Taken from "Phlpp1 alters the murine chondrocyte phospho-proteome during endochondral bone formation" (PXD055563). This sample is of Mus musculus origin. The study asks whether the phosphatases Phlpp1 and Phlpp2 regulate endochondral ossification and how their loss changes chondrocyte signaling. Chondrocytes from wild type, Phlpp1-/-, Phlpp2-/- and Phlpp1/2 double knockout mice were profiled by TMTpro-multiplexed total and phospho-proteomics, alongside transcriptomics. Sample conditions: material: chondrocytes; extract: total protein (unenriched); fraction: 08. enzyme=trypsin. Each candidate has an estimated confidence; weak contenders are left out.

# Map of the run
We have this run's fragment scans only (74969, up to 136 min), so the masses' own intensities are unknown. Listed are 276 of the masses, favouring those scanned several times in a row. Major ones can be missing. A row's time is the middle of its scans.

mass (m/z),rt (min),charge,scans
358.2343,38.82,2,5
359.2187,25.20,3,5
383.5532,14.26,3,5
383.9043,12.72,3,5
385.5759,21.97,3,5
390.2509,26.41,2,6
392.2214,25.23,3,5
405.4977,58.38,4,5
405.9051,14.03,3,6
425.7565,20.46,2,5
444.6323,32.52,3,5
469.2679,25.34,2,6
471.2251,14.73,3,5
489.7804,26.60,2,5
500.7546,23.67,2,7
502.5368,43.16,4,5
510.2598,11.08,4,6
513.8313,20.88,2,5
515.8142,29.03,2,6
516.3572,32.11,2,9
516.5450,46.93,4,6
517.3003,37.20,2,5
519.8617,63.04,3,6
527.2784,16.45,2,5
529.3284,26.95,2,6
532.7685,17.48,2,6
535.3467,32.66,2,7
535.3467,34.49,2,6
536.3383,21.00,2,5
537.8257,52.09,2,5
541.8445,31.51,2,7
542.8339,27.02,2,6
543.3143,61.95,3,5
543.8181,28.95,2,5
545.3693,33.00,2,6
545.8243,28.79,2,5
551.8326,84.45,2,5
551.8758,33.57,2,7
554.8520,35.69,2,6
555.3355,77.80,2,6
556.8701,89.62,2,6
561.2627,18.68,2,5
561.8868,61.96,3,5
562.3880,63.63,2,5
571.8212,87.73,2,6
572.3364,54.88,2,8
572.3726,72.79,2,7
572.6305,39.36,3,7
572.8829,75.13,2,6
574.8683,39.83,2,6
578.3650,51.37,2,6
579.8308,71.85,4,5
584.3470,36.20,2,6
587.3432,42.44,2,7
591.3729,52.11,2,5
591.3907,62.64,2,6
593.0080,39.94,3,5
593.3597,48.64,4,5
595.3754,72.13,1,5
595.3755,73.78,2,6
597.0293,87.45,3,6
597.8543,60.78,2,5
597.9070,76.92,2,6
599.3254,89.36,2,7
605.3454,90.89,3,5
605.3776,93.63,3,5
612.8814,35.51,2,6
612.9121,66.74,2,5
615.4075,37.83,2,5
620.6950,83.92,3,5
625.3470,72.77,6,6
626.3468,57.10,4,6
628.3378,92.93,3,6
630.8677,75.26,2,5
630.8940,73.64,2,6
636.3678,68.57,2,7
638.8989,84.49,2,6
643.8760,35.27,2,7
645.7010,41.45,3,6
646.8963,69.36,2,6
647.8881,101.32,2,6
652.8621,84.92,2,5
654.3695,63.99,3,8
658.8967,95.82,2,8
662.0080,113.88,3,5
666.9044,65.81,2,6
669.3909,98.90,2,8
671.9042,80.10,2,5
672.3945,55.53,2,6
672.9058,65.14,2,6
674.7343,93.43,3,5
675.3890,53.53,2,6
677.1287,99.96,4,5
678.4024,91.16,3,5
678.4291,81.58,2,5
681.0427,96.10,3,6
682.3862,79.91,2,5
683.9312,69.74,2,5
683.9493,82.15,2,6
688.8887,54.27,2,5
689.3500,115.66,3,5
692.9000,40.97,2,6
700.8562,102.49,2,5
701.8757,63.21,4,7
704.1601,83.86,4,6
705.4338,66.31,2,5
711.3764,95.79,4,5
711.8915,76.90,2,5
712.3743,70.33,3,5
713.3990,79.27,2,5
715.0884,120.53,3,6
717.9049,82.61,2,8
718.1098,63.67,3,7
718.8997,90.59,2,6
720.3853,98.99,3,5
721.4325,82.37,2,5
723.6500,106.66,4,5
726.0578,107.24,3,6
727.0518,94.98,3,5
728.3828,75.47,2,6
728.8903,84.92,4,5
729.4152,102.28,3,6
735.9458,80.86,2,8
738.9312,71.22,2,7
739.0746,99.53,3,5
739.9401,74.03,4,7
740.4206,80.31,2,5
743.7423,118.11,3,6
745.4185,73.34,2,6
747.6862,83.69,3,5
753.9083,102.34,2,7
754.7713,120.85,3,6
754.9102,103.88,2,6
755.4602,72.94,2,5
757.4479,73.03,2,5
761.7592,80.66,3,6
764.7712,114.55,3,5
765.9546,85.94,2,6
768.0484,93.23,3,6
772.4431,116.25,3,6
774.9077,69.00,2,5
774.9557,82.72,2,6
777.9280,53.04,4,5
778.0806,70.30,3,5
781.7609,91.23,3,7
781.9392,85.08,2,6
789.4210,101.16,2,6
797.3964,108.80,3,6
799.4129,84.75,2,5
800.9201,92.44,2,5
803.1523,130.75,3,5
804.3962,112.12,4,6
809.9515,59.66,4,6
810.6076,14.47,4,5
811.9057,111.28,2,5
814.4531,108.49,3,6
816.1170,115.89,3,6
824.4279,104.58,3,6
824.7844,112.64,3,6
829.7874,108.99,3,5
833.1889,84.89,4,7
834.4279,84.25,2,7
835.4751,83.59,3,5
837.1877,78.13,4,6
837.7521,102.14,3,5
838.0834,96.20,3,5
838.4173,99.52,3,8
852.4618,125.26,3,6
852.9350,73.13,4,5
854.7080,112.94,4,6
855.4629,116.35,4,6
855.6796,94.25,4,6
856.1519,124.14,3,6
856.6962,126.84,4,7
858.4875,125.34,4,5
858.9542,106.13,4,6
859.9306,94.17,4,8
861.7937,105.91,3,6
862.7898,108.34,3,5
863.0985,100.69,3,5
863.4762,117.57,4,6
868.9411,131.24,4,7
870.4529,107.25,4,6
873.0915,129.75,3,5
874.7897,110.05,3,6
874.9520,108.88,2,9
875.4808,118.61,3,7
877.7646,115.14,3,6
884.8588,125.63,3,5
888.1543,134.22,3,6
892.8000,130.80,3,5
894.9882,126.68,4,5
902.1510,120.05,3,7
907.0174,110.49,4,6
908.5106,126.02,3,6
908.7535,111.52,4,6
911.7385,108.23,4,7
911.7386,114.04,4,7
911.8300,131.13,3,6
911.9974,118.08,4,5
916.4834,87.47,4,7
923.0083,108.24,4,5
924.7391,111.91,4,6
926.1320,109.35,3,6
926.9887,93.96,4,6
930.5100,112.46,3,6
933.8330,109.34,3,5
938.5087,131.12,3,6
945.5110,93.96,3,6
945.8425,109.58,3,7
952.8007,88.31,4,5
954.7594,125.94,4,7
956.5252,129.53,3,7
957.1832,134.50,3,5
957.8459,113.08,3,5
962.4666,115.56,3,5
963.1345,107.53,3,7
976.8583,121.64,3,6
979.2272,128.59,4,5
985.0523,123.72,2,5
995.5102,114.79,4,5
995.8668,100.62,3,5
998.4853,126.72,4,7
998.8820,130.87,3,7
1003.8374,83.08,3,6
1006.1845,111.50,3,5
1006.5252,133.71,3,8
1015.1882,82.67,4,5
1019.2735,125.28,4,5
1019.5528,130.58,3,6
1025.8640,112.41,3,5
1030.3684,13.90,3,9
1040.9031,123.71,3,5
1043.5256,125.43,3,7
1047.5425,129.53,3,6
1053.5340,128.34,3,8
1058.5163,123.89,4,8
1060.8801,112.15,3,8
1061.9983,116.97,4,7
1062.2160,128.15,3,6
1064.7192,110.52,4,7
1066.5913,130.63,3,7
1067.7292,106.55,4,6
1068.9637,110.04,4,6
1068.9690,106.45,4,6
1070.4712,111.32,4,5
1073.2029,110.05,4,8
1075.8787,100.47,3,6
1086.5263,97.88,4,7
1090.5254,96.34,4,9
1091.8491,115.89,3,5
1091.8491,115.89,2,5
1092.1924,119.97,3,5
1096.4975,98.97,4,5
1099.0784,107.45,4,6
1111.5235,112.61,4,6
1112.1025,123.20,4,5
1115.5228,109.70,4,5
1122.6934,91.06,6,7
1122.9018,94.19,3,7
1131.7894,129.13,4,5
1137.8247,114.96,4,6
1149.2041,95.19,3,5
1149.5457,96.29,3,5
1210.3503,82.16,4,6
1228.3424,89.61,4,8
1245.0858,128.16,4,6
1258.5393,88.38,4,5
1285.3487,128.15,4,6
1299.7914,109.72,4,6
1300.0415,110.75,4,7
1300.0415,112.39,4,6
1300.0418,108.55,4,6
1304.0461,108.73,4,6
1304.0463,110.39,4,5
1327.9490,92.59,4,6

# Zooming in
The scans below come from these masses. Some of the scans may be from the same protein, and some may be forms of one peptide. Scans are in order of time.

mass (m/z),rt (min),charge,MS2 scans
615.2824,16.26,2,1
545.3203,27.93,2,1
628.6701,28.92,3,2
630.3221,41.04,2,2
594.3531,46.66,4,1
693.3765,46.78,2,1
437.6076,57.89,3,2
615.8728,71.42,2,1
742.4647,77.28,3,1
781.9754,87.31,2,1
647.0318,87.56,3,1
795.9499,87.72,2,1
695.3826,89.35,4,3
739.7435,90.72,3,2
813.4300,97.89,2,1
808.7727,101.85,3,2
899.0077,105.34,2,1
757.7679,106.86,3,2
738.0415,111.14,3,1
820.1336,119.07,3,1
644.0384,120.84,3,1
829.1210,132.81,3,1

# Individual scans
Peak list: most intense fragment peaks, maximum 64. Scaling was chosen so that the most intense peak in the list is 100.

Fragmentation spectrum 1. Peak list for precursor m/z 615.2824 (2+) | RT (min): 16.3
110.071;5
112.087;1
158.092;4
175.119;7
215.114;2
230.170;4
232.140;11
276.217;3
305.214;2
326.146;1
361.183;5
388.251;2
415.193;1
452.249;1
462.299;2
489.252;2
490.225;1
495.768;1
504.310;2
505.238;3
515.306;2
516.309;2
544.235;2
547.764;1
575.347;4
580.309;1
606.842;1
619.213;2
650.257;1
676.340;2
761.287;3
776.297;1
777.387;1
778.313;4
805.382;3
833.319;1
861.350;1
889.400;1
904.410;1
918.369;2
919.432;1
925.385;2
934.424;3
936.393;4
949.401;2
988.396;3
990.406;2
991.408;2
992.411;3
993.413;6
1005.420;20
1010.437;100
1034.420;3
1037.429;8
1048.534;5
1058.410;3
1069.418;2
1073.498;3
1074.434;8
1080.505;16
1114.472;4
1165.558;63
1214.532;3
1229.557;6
Likeliest peptide: (+304.21)-M(+15.99)QC(+57.02)EEGR
Assignment confidence: high, 90%
Alternative assignments: none found
Protein: Protein LLP homolog (Llph, Q9D945)
Fragment assignments:
m/z 175.119: y1
m/z 232.140: y2
m/z 361.183: y3
m/z 490.225: y4
m/z 650.257: y5
m/z 778.313: y6
m/z 452.249: b1
m/z 580.309: b2
m/z 158.092: y1-NH3
m/z 215.114: y2-NH3
m/z 761.287: y6-NH3
m/z 516.309: b2-CH4SO
m/z 676.340: b3-CH4SO
m/z 805.382: b4-CH4SO
m/z 934.424: b5-CH4SO
m/z 1037.429: b6-H2O
m/z 1229.557: p
m/z 112.087: imm R-NH3
m/z 305.214: tag ion

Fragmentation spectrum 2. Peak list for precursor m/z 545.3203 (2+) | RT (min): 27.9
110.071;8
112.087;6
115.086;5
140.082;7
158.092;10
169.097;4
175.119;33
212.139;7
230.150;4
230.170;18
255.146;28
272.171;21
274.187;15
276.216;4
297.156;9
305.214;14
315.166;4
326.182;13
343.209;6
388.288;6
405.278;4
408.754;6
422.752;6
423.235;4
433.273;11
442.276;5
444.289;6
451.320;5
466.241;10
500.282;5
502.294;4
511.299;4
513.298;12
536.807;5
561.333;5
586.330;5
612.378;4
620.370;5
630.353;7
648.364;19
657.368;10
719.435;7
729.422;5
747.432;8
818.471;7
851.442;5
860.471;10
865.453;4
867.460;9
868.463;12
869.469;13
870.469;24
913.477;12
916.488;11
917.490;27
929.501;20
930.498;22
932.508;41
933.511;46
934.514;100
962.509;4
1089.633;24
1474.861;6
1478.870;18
Likeliest peptide: (+304.21)-QAGSVAPR
Assignment confidence: very high, 99%
Alternative assignments: none found
Protein: Conserved oligomeric Golgi complex subunit 1 (Cog1, Q9Z160)
Fragment assignments:
m/z 175.119: y1
m/z 272.171: y2
m/z 343.209: y3
m/z 442.276: y4
m/z 586.330: y6
m/z 657.368: y7
m/z 433.273: b1
m/z 561.333: b3
m/z 648.364: b4
m/z 747.432: b5
m/z 818.471: b6
m/z 158.092: y1-NH3
m/z 255.146: y2-NH3
m/z 326.182: y3-NH3
m/z 511.299: y5-H2O
m/z 630.353: b4-H2O
m/z 729.422: b5-H2O
m/z 405.278: a1
m/z 620.370: a4
m/z 719.435: a5
m/z 536.807: p-NH3++
m/z 1089.633: p
m/z 315.166: int. AGSV
m/z 112.087: imm R-NH3
m/z 305.214: tag ion

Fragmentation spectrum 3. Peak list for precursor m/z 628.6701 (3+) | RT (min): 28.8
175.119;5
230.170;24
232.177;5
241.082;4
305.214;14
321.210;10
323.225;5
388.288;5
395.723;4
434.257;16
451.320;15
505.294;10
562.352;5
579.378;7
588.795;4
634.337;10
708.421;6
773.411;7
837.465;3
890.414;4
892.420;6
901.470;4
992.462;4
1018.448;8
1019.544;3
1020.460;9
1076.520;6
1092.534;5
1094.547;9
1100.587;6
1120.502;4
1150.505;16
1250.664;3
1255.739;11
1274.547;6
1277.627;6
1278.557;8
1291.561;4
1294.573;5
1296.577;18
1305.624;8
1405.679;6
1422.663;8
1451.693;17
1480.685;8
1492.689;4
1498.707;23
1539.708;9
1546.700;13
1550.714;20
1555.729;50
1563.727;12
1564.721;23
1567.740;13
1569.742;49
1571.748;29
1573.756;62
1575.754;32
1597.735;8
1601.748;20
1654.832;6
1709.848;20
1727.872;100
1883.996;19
Likeliest peptide: (+304.21)-EAERQEEEQK(+304.21)
Assignment confidence: high, 90%
Alternative assignments: none found
Protein: Capping protein-inhibiting regulator of actin dynamics (Cracd, Q5PR69)
Fragment assignments:
m/z 451.320: y1
m/z 579.378: y2
m/z 708.421: y3
m/z 837.465: y4
m/z 1250.664: y7
m/z 434.257: b1
m/z 505.294: b2
m/z 634.337: b3
m/z 395.723: b4++
m/z 588.795: b7++
m/z 1305.624: b8
m/z 562.352: y2-NH3
m/z 773.411: b4-NH3
m/z 901.470: b5-NH3
m/z 1277.627: a8
m/z 1883.996: p
m/z 305.214: tag ion

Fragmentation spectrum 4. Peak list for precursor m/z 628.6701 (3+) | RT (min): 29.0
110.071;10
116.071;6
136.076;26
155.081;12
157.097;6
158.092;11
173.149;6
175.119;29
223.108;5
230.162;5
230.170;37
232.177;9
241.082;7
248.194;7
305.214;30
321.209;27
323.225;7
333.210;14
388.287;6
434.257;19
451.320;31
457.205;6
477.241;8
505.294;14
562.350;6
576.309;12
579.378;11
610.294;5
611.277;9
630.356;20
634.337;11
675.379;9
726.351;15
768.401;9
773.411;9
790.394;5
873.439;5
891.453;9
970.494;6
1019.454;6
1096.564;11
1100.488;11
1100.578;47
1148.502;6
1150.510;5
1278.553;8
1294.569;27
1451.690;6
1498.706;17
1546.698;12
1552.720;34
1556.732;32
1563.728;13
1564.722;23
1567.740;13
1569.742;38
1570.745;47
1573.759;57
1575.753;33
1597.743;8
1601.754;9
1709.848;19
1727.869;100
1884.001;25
The same precursor as scan 3 and at about the same time. Shared peaks include scan 3's b1, b2, b3, y1 and y2.
Likeliest peptide: (+304.21)-EAERQEEEQK(+304.21)
Assignment confidence: high, 90%
Alternative assignments: none found
Protein: Capping protein-inhibiting regulator of actin dynamics (Cracd, Q5PR69)
Fragment assignments:
m/z 451.320: y1
m/z 579.378: y2
m/z 434.257: b1
m/z 505.294: b2
m/z 634.337: b3
m/z 562.350: y2-NH3
m/z 773.411: b4-NH3
m/z 1884.001: p
m/z 305.214: tag ion

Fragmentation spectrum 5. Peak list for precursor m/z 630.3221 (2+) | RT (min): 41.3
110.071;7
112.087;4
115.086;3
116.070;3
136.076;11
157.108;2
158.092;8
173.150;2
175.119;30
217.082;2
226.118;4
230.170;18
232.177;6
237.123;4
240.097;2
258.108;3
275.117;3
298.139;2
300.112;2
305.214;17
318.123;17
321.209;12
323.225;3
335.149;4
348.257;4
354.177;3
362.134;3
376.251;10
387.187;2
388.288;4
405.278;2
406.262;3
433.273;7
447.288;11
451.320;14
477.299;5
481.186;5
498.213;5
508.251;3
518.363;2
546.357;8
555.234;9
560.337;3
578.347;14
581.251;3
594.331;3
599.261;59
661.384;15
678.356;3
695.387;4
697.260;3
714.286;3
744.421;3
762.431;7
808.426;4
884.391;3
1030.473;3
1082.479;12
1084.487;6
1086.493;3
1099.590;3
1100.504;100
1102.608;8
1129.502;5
Likeliest peptide: (+304.21)-AAVDTYC(+57.02)R
Assignment confidence: very high, 99%
Alternative assignments: none found
Protein: H-2 class II histocompatibility antigen, I-A beta chain (H2-Eb1, P18468) (or a close relative)
Fragment assignments:
m/z 175.119: y1
m/z 335.149: y2
m/z 498.213: y3
m/z 599.261: y4
m/z 714.286: y5
m/z 884.391: y7
m/z 376.251: b1
m/z 447.288: b2
m/z 546.357: b3
m/z 661.384: b4
m/z 762.431: b5
m/z 157.108: y1-H2O
m/z 158.092: y1-NH3
m/z 318.123: y2-NH3
m/z 481.186: y3-NH3
m/z 581.251: y4-H2O
m/z 697.260: y5-NH3
m/z 744.421: b5-H2O
m/z 348.257: a1
m/z 518.363: a3
m/z 387.187: int. AVDT
m/z 112.087: imm R-NH3
m/z 136.076: imm Y
m/z 305.214: tag ion

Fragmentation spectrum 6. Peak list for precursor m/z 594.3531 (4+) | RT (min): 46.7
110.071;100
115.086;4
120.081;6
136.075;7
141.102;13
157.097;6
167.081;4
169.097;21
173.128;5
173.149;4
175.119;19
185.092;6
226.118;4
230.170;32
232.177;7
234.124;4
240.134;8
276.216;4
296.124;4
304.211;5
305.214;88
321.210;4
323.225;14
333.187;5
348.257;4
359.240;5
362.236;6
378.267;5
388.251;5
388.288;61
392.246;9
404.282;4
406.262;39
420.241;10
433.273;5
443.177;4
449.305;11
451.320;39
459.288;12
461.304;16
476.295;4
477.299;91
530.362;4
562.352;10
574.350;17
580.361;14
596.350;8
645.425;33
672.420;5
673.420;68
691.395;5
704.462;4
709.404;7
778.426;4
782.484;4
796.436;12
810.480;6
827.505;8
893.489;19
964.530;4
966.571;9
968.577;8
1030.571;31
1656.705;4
Likeliest peptide: (+304.21)-TAPVHK(+304.21)PAAPSEEK(+304.21)
Assignment confidence: very high, 99%
Alternative assignments: none found
Protein: Capping protein-inhibiting regulator of actin dynamics (Cracd, Q5PR69)
Fragment assignments:
m/z 451.320: y1
m/z 580.361: y2
m/z 709.404: y3
m/z 796.436: y4
m/z 893.489: y5
m/z 964.530: y6
m/z 406.262: b1
m/z 477.299: b2
m/z 574.350: b3
m/z 673.420: b4
m/z 810.480: b5
m/z 562.352: y2-H2O
m/z 691.395: y3-H2O
m/z 778.426: y4-H2O
m/z 459.288: b2-H2O
m/z 378.267: a1
m/z 449.305: a2
m/z 645.425: a4
m/z 782.484: a5
m/z 141.102: int. AP-CO
m/z 157.097: int. PS-CO
m/z 167.081: int. PS-H2O
m/z 169.097: int. AP
m/z 185.092: int. PS
m/z 240.134: int. PAA
m/z 443.177: int. PSEE
m/z 530.362: int. K(+304.21)P
m/z 110.071: imm H
m/z 305.214: tag ion

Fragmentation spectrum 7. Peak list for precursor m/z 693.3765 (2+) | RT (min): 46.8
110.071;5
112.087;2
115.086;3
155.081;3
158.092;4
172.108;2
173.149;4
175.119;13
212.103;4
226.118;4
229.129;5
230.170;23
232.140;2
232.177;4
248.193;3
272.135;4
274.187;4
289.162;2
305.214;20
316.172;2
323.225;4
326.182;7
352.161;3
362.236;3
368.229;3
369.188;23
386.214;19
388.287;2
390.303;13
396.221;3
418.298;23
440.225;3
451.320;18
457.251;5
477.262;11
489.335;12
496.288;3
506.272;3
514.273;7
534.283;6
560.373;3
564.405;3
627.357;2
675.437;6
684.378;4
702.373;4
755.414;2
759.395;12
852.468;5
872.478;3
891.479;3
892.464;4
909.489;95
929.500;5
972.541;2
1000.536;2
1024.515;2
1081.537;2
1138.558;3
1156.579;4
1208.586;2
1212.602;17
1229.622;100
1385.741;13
Likeliest peptide: (+304.21)-GDGPAGLGAPGGR
Assignment confidence: very high, 99%
Alternative assignments: none found
Protein: Sodium- and chloride-dependent creatine transporter 1 (Slc6a8, Q8VBW1)
Fragment assignments:
m/z 175.119: y1
m/z 232.140: y2
m/z 289.162: y3
m/z 386.214: y4
m/z 457.251: y5
m/z 514.273: y6
m/z 627.357: y7
m/z 684.378: y8
m/z 755.414: y9
m/z 852.468: y10
m/z 909.489: y11
m/z 1024.515: y12
m/z 362.236: b1
m/z 477.262: b2
m/z 534.283: b3
m/z 702.373: b5
m/z 759.395: b6
m/z 872.478: b7
m/z 929.500: b8
m/z 1000.536: b9
m/z 158.092: y1-NH3
m/z 272.135: y3-NH3
m/z 369.188: y4-NH3
m/z 440.225: y5-NH3
m/z 892.464: y11-NH3
m/z 972.541: a9
m/z 1385.741: p
m/z 155.081: int. GP
m/z 212.103: int. PGG
m/z 226.118: int. GPA
m/z 396.221: int. PAGLG
m/z 112.087: imm R-NH3
m/z 305.214: tag ion

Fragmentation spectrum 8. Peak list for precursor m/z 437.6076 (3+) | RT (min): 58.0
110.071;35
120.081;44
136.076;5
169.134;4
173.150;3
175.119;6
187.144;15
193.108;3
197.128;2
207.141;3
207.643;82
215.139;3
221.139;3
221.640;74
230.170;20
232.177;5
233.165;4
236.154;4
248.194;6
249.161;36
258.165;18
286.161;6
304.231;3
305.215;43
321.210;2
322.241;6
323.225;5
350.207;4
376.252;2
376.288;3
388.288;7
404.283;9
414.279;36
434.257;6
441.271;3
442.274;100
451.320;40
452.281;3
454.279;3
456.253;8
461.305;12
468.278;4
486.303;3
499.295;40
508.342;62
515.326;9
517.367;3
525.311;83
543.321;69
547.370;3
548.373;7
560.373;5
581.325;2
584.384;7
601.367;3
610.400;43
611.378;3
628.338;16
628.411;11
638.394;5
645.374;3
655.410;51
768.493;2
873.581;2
Likeliest peptide: unknown

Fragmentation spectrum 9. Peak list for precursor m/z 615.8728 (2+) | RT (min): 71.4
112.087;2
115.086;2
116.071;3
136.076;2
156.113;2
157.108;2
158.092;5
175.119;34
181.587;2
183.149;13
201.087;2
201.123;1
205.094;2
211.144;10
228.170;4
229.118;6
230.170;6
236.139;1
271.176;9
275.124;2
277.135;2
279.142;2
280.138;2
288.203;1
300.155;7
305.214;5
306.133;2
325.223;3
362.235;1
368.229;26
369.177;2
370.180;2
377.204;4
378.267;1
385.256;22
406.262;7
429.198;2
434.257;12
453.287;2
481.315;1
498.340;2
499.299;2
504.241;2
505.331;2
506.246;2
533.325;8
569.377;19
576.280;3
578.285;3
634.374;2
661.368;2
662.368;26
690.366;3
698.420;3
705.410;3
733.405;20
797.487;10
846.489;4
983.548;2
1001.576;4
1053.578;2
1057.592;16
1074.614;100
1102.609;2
Likeliest peptide: (+304.21)-EVEAIPLR
Assignment confidence: very high, 99%
Alternative assignments: none found
Protein: Metalloreductase STEAP3 (Steap3, Q8CI59)
Fragment assignments:
m/z 175.119: y1
m/z 288.203: y2
m/z 385.256: y3
m/z 498.340: y4
m/z 569.377: y5
m/z 698.420: y6
m/z 797.487: y7
m/z 434.257: b1
m/z 533.325: b2
m/z 662.368: b3
m/z 733.405: b4
m/z 846.489: b5
m/z 157.108: y1-H2O
m/z 158.092: y1-NH3
m/z 271.176: y2-NH3
m/z 368.229: y3-NH3
m/z 481.315: y4-NH3
m/z 406.262: a1
m/z 505.331: a2
m/z 634.374: a3
m/z 705.410: a4
m/z 183.149: int. IP-CO
m/z 201.087: int. EA
m/z 201.123: int. VE-CO
m/z 211.144: int. IP
m/z 229.118: int. VE
m/z 300.155: int. VEA
m/z 112.087: imm R-NH3
m/z 305.214: tag ion

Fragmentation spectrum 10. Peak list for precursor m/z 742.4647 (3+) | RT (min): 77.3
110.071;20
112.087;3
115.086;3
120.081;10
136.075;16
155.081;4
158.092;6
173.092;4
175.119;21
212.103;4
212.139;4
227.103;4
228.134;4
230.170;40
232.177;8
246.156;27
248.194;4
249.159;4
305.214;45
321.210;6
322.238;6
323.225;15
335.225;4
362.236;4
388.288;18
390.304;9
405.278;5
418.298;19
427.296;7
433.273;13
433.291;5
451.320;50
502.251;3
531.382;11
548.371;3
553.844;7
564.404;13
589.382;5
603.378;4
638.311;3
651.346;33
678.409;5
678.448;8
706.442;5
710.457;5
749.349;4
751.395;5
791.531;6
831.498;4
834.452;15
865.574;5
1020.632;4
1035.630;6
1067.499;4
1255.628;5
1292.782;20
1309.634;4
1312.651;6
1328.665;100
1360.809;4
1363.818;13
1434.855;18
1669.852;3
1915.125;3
Likeliest peptide: (+304.21)-QK(+304.21)PSGVSAALNLK(+304.21)
Assignment confidence: very high, 99%
Alternative assignments: none found
Protein: Ribosomal RNA-processing protein 7 homolog A (Rrp7a, Q9D1C9)
Fragment assignments:
m/z 451.320: y1
m/z 564.404: y2
m/z 678.448: y3
m/z 791.531: y4
m/z 1020.632: y7
m/z 1360.809: y11
m/z 433.273: b1
m/z 865.574: b2
m/z 433.291: b2++
m/z 553.844: b5++
m/z 603.378: b6++
m/z 1292.782: b7
m/z 1363.818: b8
m/z 1434.855: b9
m/z 831.498: b11++
m/z 405.278: a1
m/z 305.214: tag ion

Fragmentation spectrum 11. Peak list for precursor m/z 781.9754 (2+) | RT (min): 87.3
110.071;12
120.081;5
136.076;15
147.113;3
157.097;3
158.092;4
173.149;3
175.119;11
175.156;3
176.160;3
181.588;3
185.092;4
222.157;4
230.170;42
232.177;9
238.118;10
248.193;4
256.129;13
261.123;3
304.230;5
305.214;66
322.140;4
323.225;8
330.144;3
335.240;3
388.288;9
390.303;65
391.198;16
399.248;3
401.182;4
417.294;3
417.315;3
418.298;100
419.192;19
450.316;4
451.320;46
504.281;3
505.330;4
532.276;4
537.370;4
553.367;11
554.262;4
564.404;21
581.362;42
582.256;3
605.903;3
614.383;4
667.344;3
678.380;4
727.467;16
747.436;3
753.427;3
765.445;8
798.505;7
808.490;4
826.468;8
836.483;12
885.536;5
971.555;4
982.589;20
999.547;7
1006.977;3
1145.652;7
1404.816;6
Likeliest peptide: (+304.21)-IYPSAYIK(+304.21)
Assignment confidence: very high, 99%
Alternative assignments: none found
Protein: Mothers against decapentaplegic homolog 4 (Smad4, P97471)
Fragment assignments:
m/z 451.320: y1
m/z 564.404: y2
m/z 727.467: y3
m/z 798.505: y4
m/z 885.536: y5
m/z 982.589: y6
m/z 1145.652: y7
m/z 418.298: b1
m/z 581.362: b2
m/z 765.445: b4
m/z 836.483: b5
m/z 999.547: b6
m/z 747.436: b4-H2O
m/z 390.303: a1
m/z 553.367: a2
m/z 808.490: a5
m/z 971.555: a6
m/z 157.097: int. PS-CO
m/z 185.092: int. PS
m/z 238.118: int. PSA-H2O
m/z 256.129: int. PSA
m/z 261.123: int. YP
m/z 322.140: int. SAY
m/z 419.192: int. YPSA
m/z 532.276: int. PSAYI
m/z 136.076: imm Y
m/z 305.214: tag ion

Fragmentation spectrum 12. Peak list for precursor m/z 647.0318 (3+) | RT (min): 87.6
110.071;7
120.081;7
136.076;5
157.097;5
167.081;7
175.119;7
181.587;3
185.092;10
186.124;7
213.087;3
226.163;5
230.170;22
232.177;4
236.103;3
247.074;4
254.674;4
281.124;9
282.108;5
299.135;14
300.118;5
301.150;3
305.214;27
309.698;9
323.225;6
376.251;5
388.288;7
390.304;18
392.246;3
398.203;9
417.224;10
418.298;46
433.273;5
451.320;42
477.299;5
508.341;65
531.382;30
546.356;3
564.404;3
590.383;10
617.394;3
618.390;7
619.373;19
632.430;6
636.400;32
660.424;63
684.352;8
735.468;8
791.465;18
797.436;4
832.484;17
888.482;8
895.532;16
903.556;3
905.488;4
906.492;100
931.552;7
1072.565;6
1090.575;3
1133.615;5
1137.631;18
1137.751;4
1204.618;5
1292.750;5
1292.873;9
Likeliest peptide: (+304.21)-ILEMDPSNVQGK(+304.21)
Assignment confidence: very high, 99%
Alternative assignments: none found
Protein: Protein O-mannosyl-transferase TMTC3 (Tmtc3, Q8BRH0)
Fragment assignments:
m/z 451.320: y1
m/z 226.163: y1++
m/z 508.341: y2
m/z 254.674: y2++
m/z 636.400: y3
m/z 735.468: y4
m/z 418.298: b1
m/z 531.382: b2
m/z 660.424: b3
m/z 791.465: b4
m/z 906.492: b5
m/z 1090.575: b7
m/z 1204.618: b8
m/z 618.390: y3-H2O
m/z 619.373: y3-NH3
m/z 832.484: y5-NH3
m/z 888.482: b5-H2O
m/z 1072.565: b7-H2O
m/z 390.304: a1
m/z 632.430: a3
m/z 157.097: int. PS-CO
m/z 167.081: int. PS-H2O
m/z 185.092: int. PS
m/z 213.087: int. DP
m/z 247.074: int. MD
m/z 281.124: int. PSN-H2O
m/z 282.108: int. DPS-H2O
m/z 299.135: int. PSN
m/z 300.118: int. DPS
m/z 301.150: int. SNV
m/z 398.203: int. PSNV
m/z 305.214: tag ion

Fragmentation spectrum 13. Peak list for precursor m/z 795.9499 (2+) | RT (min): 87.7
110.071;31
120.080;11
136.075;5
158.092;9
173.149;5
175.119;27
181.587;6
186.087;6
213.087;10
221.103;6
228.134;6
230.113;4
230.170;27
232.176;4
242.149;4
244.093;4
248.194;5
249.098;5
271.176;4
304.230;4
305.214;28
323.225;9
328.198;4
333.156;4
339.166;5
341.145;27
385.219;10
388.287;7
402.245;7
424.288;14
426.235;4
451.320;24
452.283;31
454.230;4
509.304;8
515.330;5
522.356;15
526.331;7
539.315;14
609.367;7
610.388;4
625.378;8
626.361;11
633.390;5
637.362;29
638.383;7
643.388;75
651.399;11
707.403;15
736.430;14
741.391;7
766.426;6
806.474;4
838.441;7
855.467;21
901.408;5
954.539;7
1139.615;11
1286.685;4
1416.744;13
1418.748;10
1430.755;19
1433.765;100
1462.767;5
Likeliest peptide: (+304.21)-FGQVPDQLGGLR
Assignment confidence: very high, 99%
Alternative assignments: none found
Protein: Guanine nucleotide-exchange factor SEC12 (Preb, Q9WUQ2)
Fragment assignments:
m/z 175.119: y1
m/z 402.245: y4
m/z 515.330: y5
m/z 643.388: y6
m/z 855.467: y8
m/z 954.539: y9
m/z 1139.615: y11
m/z 452.283: b1
m/z 509.304: b2
m/z 637.362: b3
m/z 736.430: b4
m/z 158.092: y1-NH3
m/z 271.176: y2-NH3
m/z 328.198: y3-NH3
m/z 385.219: y4-NH3
m/z 626.361: y6-NH3
m/z 741.391: y7-NH3
m/z 838.441: y8-NH3
m/z 424.288: a1
m/z 609.367: a3
m/z 228.134: int. LGG
m/z 341.145: int. PDQ
m/z 454.230: int. PDQL
m/z 120.080: imm F
m/z 305.214: tag ion

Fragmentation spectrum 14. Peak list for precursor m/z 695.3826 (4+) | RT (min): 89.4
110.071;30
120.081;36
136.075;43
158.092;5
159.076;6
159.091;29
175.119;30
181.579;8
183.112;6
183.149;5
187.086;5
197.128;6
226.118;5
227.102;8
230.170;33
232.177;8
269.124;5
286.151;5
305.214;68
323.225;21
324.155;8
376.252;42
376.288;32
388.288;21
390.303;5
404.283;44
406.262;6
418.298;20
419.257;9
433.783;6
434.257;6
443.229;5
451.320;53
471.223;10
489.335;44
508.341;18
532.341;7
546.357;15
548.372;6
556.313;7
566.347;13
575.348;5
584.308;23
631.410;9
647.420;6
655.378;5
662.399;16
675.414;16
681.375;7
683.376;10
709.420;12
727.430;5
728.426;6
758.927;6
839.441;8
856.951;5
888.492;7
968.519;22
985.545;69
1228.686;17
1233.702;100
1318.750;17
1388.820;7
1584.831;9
Likeliest peptide: (+304.21)-ALWC(+57.02)SDDK(+304.21)QILSADDK(+304.21) as its M+1 isotope
Assignment confidence: very high, 99%
Alternative assignments: none found
Protein: Serine-threonine kinase receptor-associated protein (Strap, Q9Z1Z2)
Fragment assignments:
m/z 451.320: y1
m/z 566.347: y2
m/z 681.375: y3
m/z 839.441: y5
m/z 376.252: b1
m/z 489.335: b2
m/z 675.414: b3
m/z 1584.831: b8
m/z 856.951: b9++
m/z 647.420: a3
m/z 159.091: imm W
m/z 305.214: tag ion

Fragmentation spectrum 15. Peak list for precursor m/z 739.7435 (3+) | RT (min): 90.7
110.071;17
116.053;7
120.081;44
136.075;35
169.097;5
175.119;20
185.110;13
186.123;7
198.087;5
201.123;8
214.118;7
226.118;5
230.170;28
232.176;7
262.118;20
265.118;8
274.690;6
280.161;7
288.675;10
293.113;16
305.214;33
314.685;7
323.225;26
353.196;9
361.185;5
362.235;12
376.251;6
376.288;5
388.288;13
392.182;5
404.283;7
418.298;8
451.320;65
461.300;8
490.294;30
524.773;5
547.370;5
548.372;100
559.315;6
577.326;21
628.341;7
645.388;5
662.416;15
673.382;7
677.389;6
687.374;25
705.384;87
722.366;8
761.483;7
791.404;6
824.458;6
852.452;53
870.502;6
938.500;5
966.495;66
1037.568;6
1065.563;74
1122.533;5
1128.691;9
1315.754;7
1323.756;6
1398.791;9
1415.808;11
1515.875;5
Likeliest peptide: (+304.21)-GQSQFNVYEVVNPK(+304.21)
Assignment confidence: very high, 99%
Alternative assignments: none found
Protein: Copine-8 (Cpne8, Q9DC53)
Fragment assignments:
m/z 451.320: y1
m/z 548.372: y2
m/z 274.690: y2++
m/z 662.416: y3
m/z 761.483: y4
m/z 362.235: b1
m/z 490.294: b2
m/z 577.326: b3
m/z 705.384: b4
m/z 852.452: b5
m/z 966.495: b6
m/z 1065.563: b7
m/z 645.388: y3-NH3
m/z 559.315: b3-H2O
m/z 687.374: b4-H2O
m/z 677.389: a4
m/z 824.458: a5
m/z 938.500: a6
m/z 1037.568: a7
m/z 186.123: int. NV-CO
m/z 214.118: int. NV
m/z 262.118: int. FN
m/z 265.118: int. YE-CO
m/z 293.113: int. YE
m/z 361.185: int. FNV
m/z 392.182: int. VYE
m/z 120.081: imm F
m/z 136.075: imm Y
m/z 305.214: tag ion

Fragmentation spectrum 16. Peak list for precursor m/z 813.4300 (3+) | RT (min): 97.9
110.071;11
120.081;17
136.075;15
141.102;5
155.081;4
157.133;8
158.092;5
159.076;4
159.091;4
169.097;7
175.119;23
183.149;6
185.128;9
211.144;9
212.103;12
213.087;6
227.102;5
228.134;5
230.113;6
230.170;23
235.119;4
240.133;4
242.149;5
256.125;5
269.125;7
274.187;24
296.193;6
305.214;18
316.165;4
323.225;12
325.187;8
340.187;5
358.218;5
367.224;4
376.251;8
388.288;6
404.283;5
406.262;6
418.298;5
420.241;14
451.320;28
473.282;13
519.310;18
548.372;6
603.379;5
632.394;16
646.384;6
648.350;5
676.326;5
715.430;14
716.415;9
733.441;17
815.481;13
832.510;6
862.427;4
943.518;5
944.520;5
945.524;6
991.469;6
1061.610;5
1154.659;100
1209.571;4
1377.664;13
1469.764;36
Likeliest peptide: (+304.21)-DVITVQTPAFAESVTEGDVR
Assignment confidence: very high, 99%
Alternative assignments: none found
Protein: Dihydrolipoyllysine-residue succinyltransferase component of 2-oxoglutarate dehydrogenase complex, mitochondrial (Dlst, Q9D2G2)
Fragment assignments:
m/z 175.119: y1
m/z 274.187: y2
m/z 676.326: y6
m/z 862.427: y8
m/z 991.469: y9
m/z 1209.571: y11
m/z 1377.664: y13
m/z 420.241: b1
m/z 519.310: b2
m/z 632.394: b3
m/z 733.441: b4
m/z 832.510: b5
m/z 1061.610: b7
m/z 158.092: y1-NH3
m/z 715.430: b4-H2O
m/z 316.165: int. PAF
m/z 120.081: imm F
m/z 305.214: tag ion

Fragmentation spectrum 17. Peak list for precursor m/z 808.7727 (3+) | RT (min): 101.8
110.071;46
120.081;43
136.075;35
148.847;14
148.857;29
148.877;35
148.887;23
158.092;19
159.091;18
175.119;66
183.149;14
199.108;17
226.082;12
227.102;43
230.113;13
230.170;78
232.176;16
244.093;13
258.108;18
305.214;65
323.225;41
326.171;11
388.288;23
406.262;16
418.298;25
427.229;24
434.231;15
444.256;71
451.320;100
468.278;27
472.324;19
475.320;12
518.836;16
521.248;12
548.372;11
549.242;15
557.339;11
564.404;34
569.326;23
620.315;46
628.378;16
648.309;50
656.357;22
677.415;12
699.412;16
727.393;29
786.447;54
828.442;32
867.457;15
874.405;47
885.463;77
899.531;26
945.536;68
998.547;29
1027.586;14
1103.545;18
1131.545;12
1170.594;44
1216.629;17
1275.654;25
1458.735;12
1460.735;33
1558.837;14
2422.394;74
Likeliest peptide: (+304.21)-YTSATGIGDLNQLSAAIPATR
Assignment confidence: very high, 99%
Alternative assignments: none found
Protein: Copine-8 (Cpne8, Q9DC53)
Fragment assignments:
m/z 175.119: y1
m/z 444.256: y4
m/z 557.339: y5
m/z 628.378: y6
m/z 699.412: y7
m/z 786.447: y8
m/z 899.531: y9
m/z 1027.586: y10
m/z 468.278: b1
m/z 569.326: b2
m/z 656.357: b3
m/z 727.393: b4
m/z 828.442: b5
m/z 885.463: b6
m/z 998.547: b7
m/z 1170.594: b9
m/z 158.092: y1-NH3
m/z 427.229: y4-NH3
m/z 867.457: b6-H2O
m/z 230.113: int. ATG
m/z 136.075: imm Y
m/z 305.214: tag ion
Likely interfering peptide: (+304.21)-K(+304.21)EGLISQDGSSLEALLR/3 at m/z 808.80, with y4 472.324, y9 945.536, y12 1275.654, y15 1558.837

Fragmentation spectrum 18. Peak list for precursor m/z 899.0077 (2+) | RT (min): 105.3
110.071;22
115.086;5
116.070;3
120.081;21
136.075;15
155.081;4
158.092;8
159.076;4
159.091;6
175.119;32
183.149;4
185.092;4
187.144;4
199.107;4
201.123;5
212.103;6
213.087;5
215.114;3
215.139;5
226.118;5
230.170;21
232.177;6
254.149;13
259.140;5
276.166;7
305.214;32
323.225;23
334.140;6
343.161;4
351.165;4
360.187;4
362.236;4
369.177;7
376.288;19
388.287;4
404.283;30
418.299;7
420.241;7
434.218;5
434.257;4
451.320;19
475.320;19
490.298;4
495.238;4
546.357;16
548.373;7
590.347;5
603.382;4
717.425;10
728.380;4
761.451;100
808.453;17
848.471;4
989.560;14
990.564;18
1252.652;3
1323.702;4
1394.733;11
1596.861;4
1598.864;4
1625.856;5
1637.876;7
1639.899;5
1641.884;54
Likeliest peptide: (+304.21)-VAAFDLDGTLITTR
Assignment confidence: very high, 99%
Alternative assignments: none found
Protein: Bifunctional polynucleotide phosphatase/kinase (Pnkp, Q9JLV6)
Fragment assignments:
m/z 175.119: y1
m/z 276.166: y2
m/z 490.298: y4
m/z 603.382: y5
m/z 761.451: y7
m/z 989.560: y9
m/z 404.283: b1
m/z 475.320: b2
m/z 546.357: b3
m/z 808.453: b5
m/z 158.092: y1-NH3
m/z 259.140: y2-NH3
m/z 360.187: y3-NH3
m/z 376.288: a1
m/z 159.076: int. GT
m/z 187.144: int. TL-CO
m/z 215.139: int. TL
m/z 334.140: int. AFD
m/z 120.081: imm F
m/z 305.214: tag ion

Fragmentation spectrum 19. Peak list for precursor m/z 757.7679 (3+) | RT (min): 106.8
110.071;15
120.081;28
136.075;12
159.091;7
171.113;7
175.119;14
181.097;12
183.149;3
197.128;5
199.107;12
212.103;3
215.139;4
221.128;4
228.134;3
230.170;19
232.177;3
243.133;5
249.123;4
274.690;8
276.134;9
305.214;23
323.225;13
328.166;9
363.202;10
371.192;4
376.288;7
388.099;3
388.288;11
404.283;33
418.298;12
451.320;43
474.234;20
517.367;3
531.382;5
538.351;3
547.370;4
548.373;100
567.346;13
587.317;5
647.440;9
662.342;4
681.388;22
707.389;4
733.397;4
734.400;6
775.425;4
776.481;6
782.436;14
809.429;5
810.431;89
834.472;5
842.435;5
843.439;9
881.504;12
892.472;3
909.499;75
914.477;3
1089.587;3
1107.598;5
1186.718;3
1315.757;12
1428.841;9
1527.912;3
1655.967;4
Likeliest peptide: (+304.21)-VYNEVPTFQLEVPK(+304.21)
Assignment confidence: very high, 99%
Alternative assignments: none found
Protein: DnaJ heat shock protein family (Hsp40) member C13 (Dnajc13, D4AFX7)
Fragment assignments:
m/z 451.320: y1
m/z 548.373: y2
m/z 274.690: y2++
m/z 647.440: y3
m/z 776.481: y4
m/z 404.283: b1
m/z 567.346: b2
m/z 681.388: b3
m/z 810.431: b4
m/z 909.499: b5
m/z 1107.598: b7
m/z 892.472: b5-NH3
m/z 1089.587: b7-H2O
m/z 376.288: a1
m/z 782.436: a4
m/z 881.504: a5
m/z 171.113: int. PT-CO
m/z 181.097: int. PT-H2O
m/z 197.128: int. VP
m/z 199.107: int. PT
m/z 215.139: int. LE-CO
m/z 221.128: int. TF-CO
m/z 243.133: int. LE
m/z 249.123: int. TF
m/z 276.134: int. FQ
m/z 371.192: int. QLE
m/z 474.234: int. PTFQ
m/z 587.317: int. PTFQL
m/z 120.081: imm F
m/z 136.075: imm Y
m/z 305.214: tag ion

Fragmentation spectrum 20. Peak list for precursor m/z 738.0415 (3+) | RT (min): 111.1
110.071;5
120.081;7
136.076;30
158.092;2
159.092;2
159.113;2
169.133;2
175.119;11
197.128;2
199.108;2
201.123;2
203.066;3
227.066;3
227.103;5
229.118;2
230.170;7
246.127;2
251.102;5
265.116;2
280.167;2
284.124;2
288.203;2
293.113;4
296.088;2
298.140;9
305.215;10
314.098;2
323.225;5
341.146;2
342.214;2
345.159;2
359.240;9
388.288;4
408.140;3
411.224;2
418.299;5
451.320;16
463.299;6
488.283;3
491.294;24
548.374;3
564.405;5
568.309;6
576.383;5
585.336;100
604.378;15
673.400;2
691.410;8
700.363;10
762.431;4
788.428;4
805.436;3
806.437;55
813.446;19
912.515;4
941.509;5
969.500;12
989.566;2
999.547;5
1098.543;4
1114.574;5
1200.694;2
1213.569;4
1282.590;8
Likeliest peptide: (+304.21)-WISDYEDSVLDPEALR
Assignment confidence: very high, 99%
Alternative assignments: none found
Protein: Ribosomal RNA-processing protein 7 homolog A (Rrp7a, Q9D1C9)
Fragment assignments:
m/z 175.119: y1
m/z 288.203: y2
m/z 359.240: y3
m/z 488.283: y4
m/z 585.336: y5
m/z 700.363: y6
m/z 813.446: y7
m/z 912.515: y8
m/z 999.547: y9
m/z 1114.574: y10
m/z 491.294: b1
m/z 604.378: b2
m/z 691.410: b3
m/z 806.437: b4
m/z 969.500: b5
m/z 1098.543: b6
m/z 1213.569: b7
m/z 158.092: y1-NH3
m/z 342.214: y3-NH3
m/z 568.309: y5-NH3
m/z 673.400: b3-H2O
m/z 788.428: b4-H2O
m/z 1282.590: b8-H2O
m/z 463.299: a1
m/z 576.383: a2
m/z 941.509: a5
m/z 199.108: int. PE-CO
m/z 201.123: int. IS
m/z 203.066: int. SD
m/z 227.103: int. PE
m/z 229.118: int. LD
m/z 265.116: int. YE-CO
m/z 293.113: int. YE
m/z 298.140: int. PEA
m/z 408.140: int. DYE
m/z 411.224: int. PEAL
m/z 136.076: imm Y
m/z 159.092: imm W
m/z 305.215: tag ion

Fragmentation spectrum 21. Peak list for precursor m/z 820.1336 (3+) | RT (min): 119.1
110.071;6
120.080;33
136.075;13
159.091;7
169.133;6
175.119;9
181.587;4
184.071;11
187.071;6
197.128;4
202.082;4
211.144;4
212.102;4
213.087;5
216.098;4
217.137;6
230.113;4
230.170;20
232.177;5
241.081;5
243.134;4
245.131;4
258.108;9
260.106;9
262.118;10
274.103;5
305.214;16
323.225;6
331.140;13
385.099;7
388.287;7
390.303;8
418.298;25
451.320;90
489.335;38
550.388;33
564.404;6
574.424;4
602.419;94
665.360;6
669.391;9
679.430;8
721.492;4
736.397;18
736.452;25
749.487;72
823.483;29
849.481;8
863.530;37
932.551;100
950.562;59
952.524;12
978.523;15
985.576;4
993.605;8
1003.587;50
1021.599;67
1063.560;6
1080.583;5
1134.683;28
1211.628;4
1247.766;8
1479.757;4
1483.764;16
Likeliest peptide: (+304.21)-LALFNSAILMQESGEVK(+304.21)
Assignment confidence: very high, 99%
Alternative assignments: none found
Protein: Protein O-mannosyl-transferase TMTC3 (Tmtc3, Q8BRH0)
Fragment assignments:
m/z 451.320: y1
m/z 550.388: y2
m/z 679.430: y3
m/z 736.452: y4
m/z 823.483: y5
m/z 952.524: y6
m/z 1080.583: y7
m/z 1211.628: y8
m/z 418.298: b1
m/z 489.335: b2
m/z 602.419: b3
m/z 749.487: b4
m/z 863.530: b5
m/z 950.562: b6
m/z 1021.599: b7
m/z 1134.683: b8
m/z 1247.766: b9
m/z 1063.560: y7-NH3
m/z 932.551: b6-H2O
m/z 1003.587: b7-H2O
m/z 390.303: a1
m/z 574.424: a3
m/z 721.492: a4
m/z 993.605: a7
m/z 184.071: int. NS-H2O
m/z 187.071: int. GE
m/z 202.082: int. NS
m/z 217.137: int. LM-CO
m/z 230.113: int. QE-CO
m/z 245.131: int. LM
m/z 258.108: int. QE
m/z 260.106: int. MQ
m/z 262.118: int. FN
m/z 274.103: int. ESG
m/z 120.080: imm F
m/z 305.214: tag ion

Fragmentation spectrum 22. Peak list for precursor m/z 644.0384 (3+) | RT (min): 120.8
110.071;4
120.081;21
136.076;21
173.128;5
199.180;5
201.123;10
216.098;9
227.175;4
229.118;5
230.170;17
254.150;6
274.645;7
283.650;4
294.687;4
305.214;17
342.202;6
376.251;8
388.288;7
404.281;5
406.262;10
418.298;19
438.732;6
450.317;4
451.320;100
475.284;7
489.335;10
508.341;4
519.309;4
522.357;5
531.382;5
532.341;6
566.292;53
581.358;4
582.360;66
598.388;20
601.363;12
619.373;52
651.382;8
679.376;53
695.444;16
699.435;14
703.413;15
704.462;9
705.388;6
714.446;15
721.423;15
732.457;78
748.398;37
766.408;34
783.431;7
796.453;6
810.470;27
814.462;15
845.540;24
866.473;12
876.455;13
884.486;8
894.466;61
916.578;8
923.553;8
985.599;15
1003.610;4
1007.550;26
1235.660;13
Likeliest peptide: (+304.21)-TC(+57.02)LSQLLDIMK(+304.21)
Assignment confidence: very high, 99%
Alternative assignments: none found
Protein: Cyclin-H (Ccnh, Q61458)
Fragment assignments:
m/z 451.320: y1
m/z 582.360: y2
m/z 695.444: y3
m/z 810.470: y4
m/z 923.553: y5
m/z 406.262: b1
m/z 566.292: b2
m/z 679.376: b3
m/z 766.408: b4
m/z 894.466: b5
m/z 1007.550: b6
m/z 1235.660: b8
m/z 748.398: b4-H2O
m/z 876.455: b5-H2O
m/z 651.382: a3
m/z 866.473: a5
m/z 173.128: int. LS-CO
m/z 199.180: int. LL-CO
m/z 201.123: int. LS
m/z 216.098: int. SQ
m/z 227.175: int. LL
m/z 229.118: int. LD
m/z 342.202: int. LLD
m/z 305.214: tag ion

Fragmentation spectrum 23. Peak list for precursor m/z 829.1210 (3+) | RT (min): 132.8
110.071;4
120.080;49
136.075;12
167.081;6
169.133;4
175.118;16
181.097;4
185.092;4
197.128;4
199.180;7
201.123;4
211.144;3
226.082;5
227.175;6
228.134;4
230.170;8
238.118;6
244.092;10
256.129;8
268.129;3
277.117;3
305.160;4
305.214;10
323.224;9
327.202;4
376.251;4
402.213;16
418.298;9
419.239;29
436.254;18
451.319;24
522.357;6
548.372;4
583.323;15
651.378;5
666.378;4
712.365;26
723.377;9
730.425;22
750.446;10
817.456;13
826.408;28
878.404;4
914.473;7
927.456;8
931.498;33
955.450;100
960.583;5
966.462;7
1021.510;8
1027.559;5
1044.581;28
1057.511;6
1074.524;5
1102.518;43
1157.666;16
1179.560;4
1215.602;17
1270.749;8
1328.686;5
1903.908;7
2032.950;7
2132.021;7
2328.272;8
Likeliest peptide: (+304.21)-MFENEFLLLLNSPTIPFR
Assignment confidence: very high, 99%
Alternative assignments: none found
Protein: Active breakpoint cluster region-related protein (Abr, Q5SSL4)
Fragment assignments:
m/z 175.118: y1
m/z 419.239: y3
m/z 730.425: y6
m/z 817.456: y7
m/z 931.498: y8
m/z 1044.581: y9
m/z 1157.666: y10
m/z 1270.749: y11
m/z 436.254: b1
m/z 583.323: b2
m/z 712.365: b3
m/z 826.408: b4
m/z 955.450: b5
m/z 1102.518: b6
m/z 1215.602: b7
m/z 1328.686: b8
m/z 305.160: y2-NH3
m/z 402.213: y3-NH3
m/z 914.473: y8-NH3
m/z 1027.559: y9-NH3
m/z 927.456: a5
m/z 1074.524: a6
m/z 167.081: int. SP-H2O
m/z 185.092: int. SP
m/z 199.180: int. LL-CO
m/z 211.144: int. IP
m/z 226.082: int. EN-H2O
m/z 227.175: int. LL
m/z 228.134: int. LN
m/z 244.092: int. EN
m/z 277.117: int. FE
m/z 120.080: imm F
m/z 305.214: tag ion

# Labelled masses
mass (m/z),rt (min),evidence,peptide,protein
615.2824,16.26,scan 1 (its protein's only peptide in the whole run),(+304.21)-M(+15.99)QC(+57.02)EEGR,Llph (rests on one peptide)
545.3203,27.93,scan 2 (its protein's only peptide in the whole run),(+304.21)-QAGSVAPR,Cog1 (rests on one peptide)
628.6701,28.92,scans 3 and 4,(+304.21)-EAERQEEEQK(+304.21),Cracd
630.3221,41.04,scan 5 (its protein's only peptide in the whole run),(+304.21)-AAVDTYC(+57.02)R,H2-Eb1 (or a close relative) (rests on one peptide)
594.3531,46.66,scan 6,(+304.21)-TAPVHK(+304.21)PAAPSEEK(+304.21),Cracd
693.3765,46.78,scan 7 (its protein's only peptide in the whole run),(+304.21)-GDGPAGLGAPGGR,Slc6a8 (rests on one peptide)
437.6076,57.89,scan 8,no label,-
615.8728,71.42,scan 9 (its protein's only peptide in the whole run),(+304.21)-EVEAIPLR,Steap3 (rests on one peptide)
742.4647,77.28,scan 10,(+304.21)-QK(+304.21)PSGVSAALNLK(+304.21),Rrp7a
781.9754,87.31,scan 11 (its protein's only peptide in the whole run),(+304.21)-IYPSAYIK(+304.21),Smad4 (rests on one peptide)
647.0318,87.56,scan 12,(+304.21)-ILEMDPSNVQGK(+304.21),Tmtc3
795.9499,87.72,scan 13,(+304.21)-FGQVPDQLGGLR,Preb
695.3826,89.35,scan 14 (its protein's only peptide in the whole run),(+304.21)-ALWC(+57.02)SDDK(+304.21)QILSADDK(+304.21) as its M+1 isotope,Strap (rests on one peptide)
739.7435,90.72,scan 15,(+304.21)-GQSQFNVYEVVNPK(+304.21),Cpne8
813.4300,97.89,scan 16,(+304.21)-DVITVQTPAFAESVTEGDVR,Dlst
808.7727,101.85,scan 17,(+304.21)-YTSATGIGDLNQLSAAIPATR,Cpne8
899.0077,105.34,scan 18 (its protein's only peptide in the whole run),(+304.21)-VAAFDLDGTLITTR,Pnkp (rests on one peptide)
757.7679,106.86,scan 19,(+304.21)-VYNEVPTFQLEVPK(+304.21),Dnajc13
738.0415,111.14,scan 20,(+304.21)-WISDYEDSVLDPEALR,Rrp7a
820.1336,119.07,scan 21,(+304.21)-LALFNSAILMQESGEVK(+304.21),Tmtc3
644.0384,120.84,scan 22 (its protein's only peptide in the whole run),(+304.21)-TC(+57.02)LSQLLDIMK(+304.21),Ccnh (rests on one peptide)
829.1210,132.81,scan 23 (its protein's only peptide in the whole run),(+304.21)-MFENEFLLLLNSPTIPFR,Abr (rests on one peptide)

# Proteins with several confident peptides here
- Scans 3, 4 and 6: 2 peptides of Capping protein-inhibiting regulator of actin dynamics (Cracd, Q5PR69). These scans cover residues 353-362 and 1199-1212 of its 1291 residues.
- Scans 10 and 20: 2 peptides of Ribosomal RNA-processing protein 7 homolog A (Rrp7a, Q9D1C9). These scans cover residues 124-136 and 155-170 of its 280 residues.
- Scans 12 and 21: 2 peptides of Protein O-mannosyl-transferase TMTC3 (Tmtc3, Q8BRH0). These scans cover residues 637-653 and 768-779 of its 920 residues.
- Scans 15 and 17: 2 peptides of Copine-8 (Cpne8, Q9DC53). These scans cover residues 18-38 and 271-284 of its 577 residues.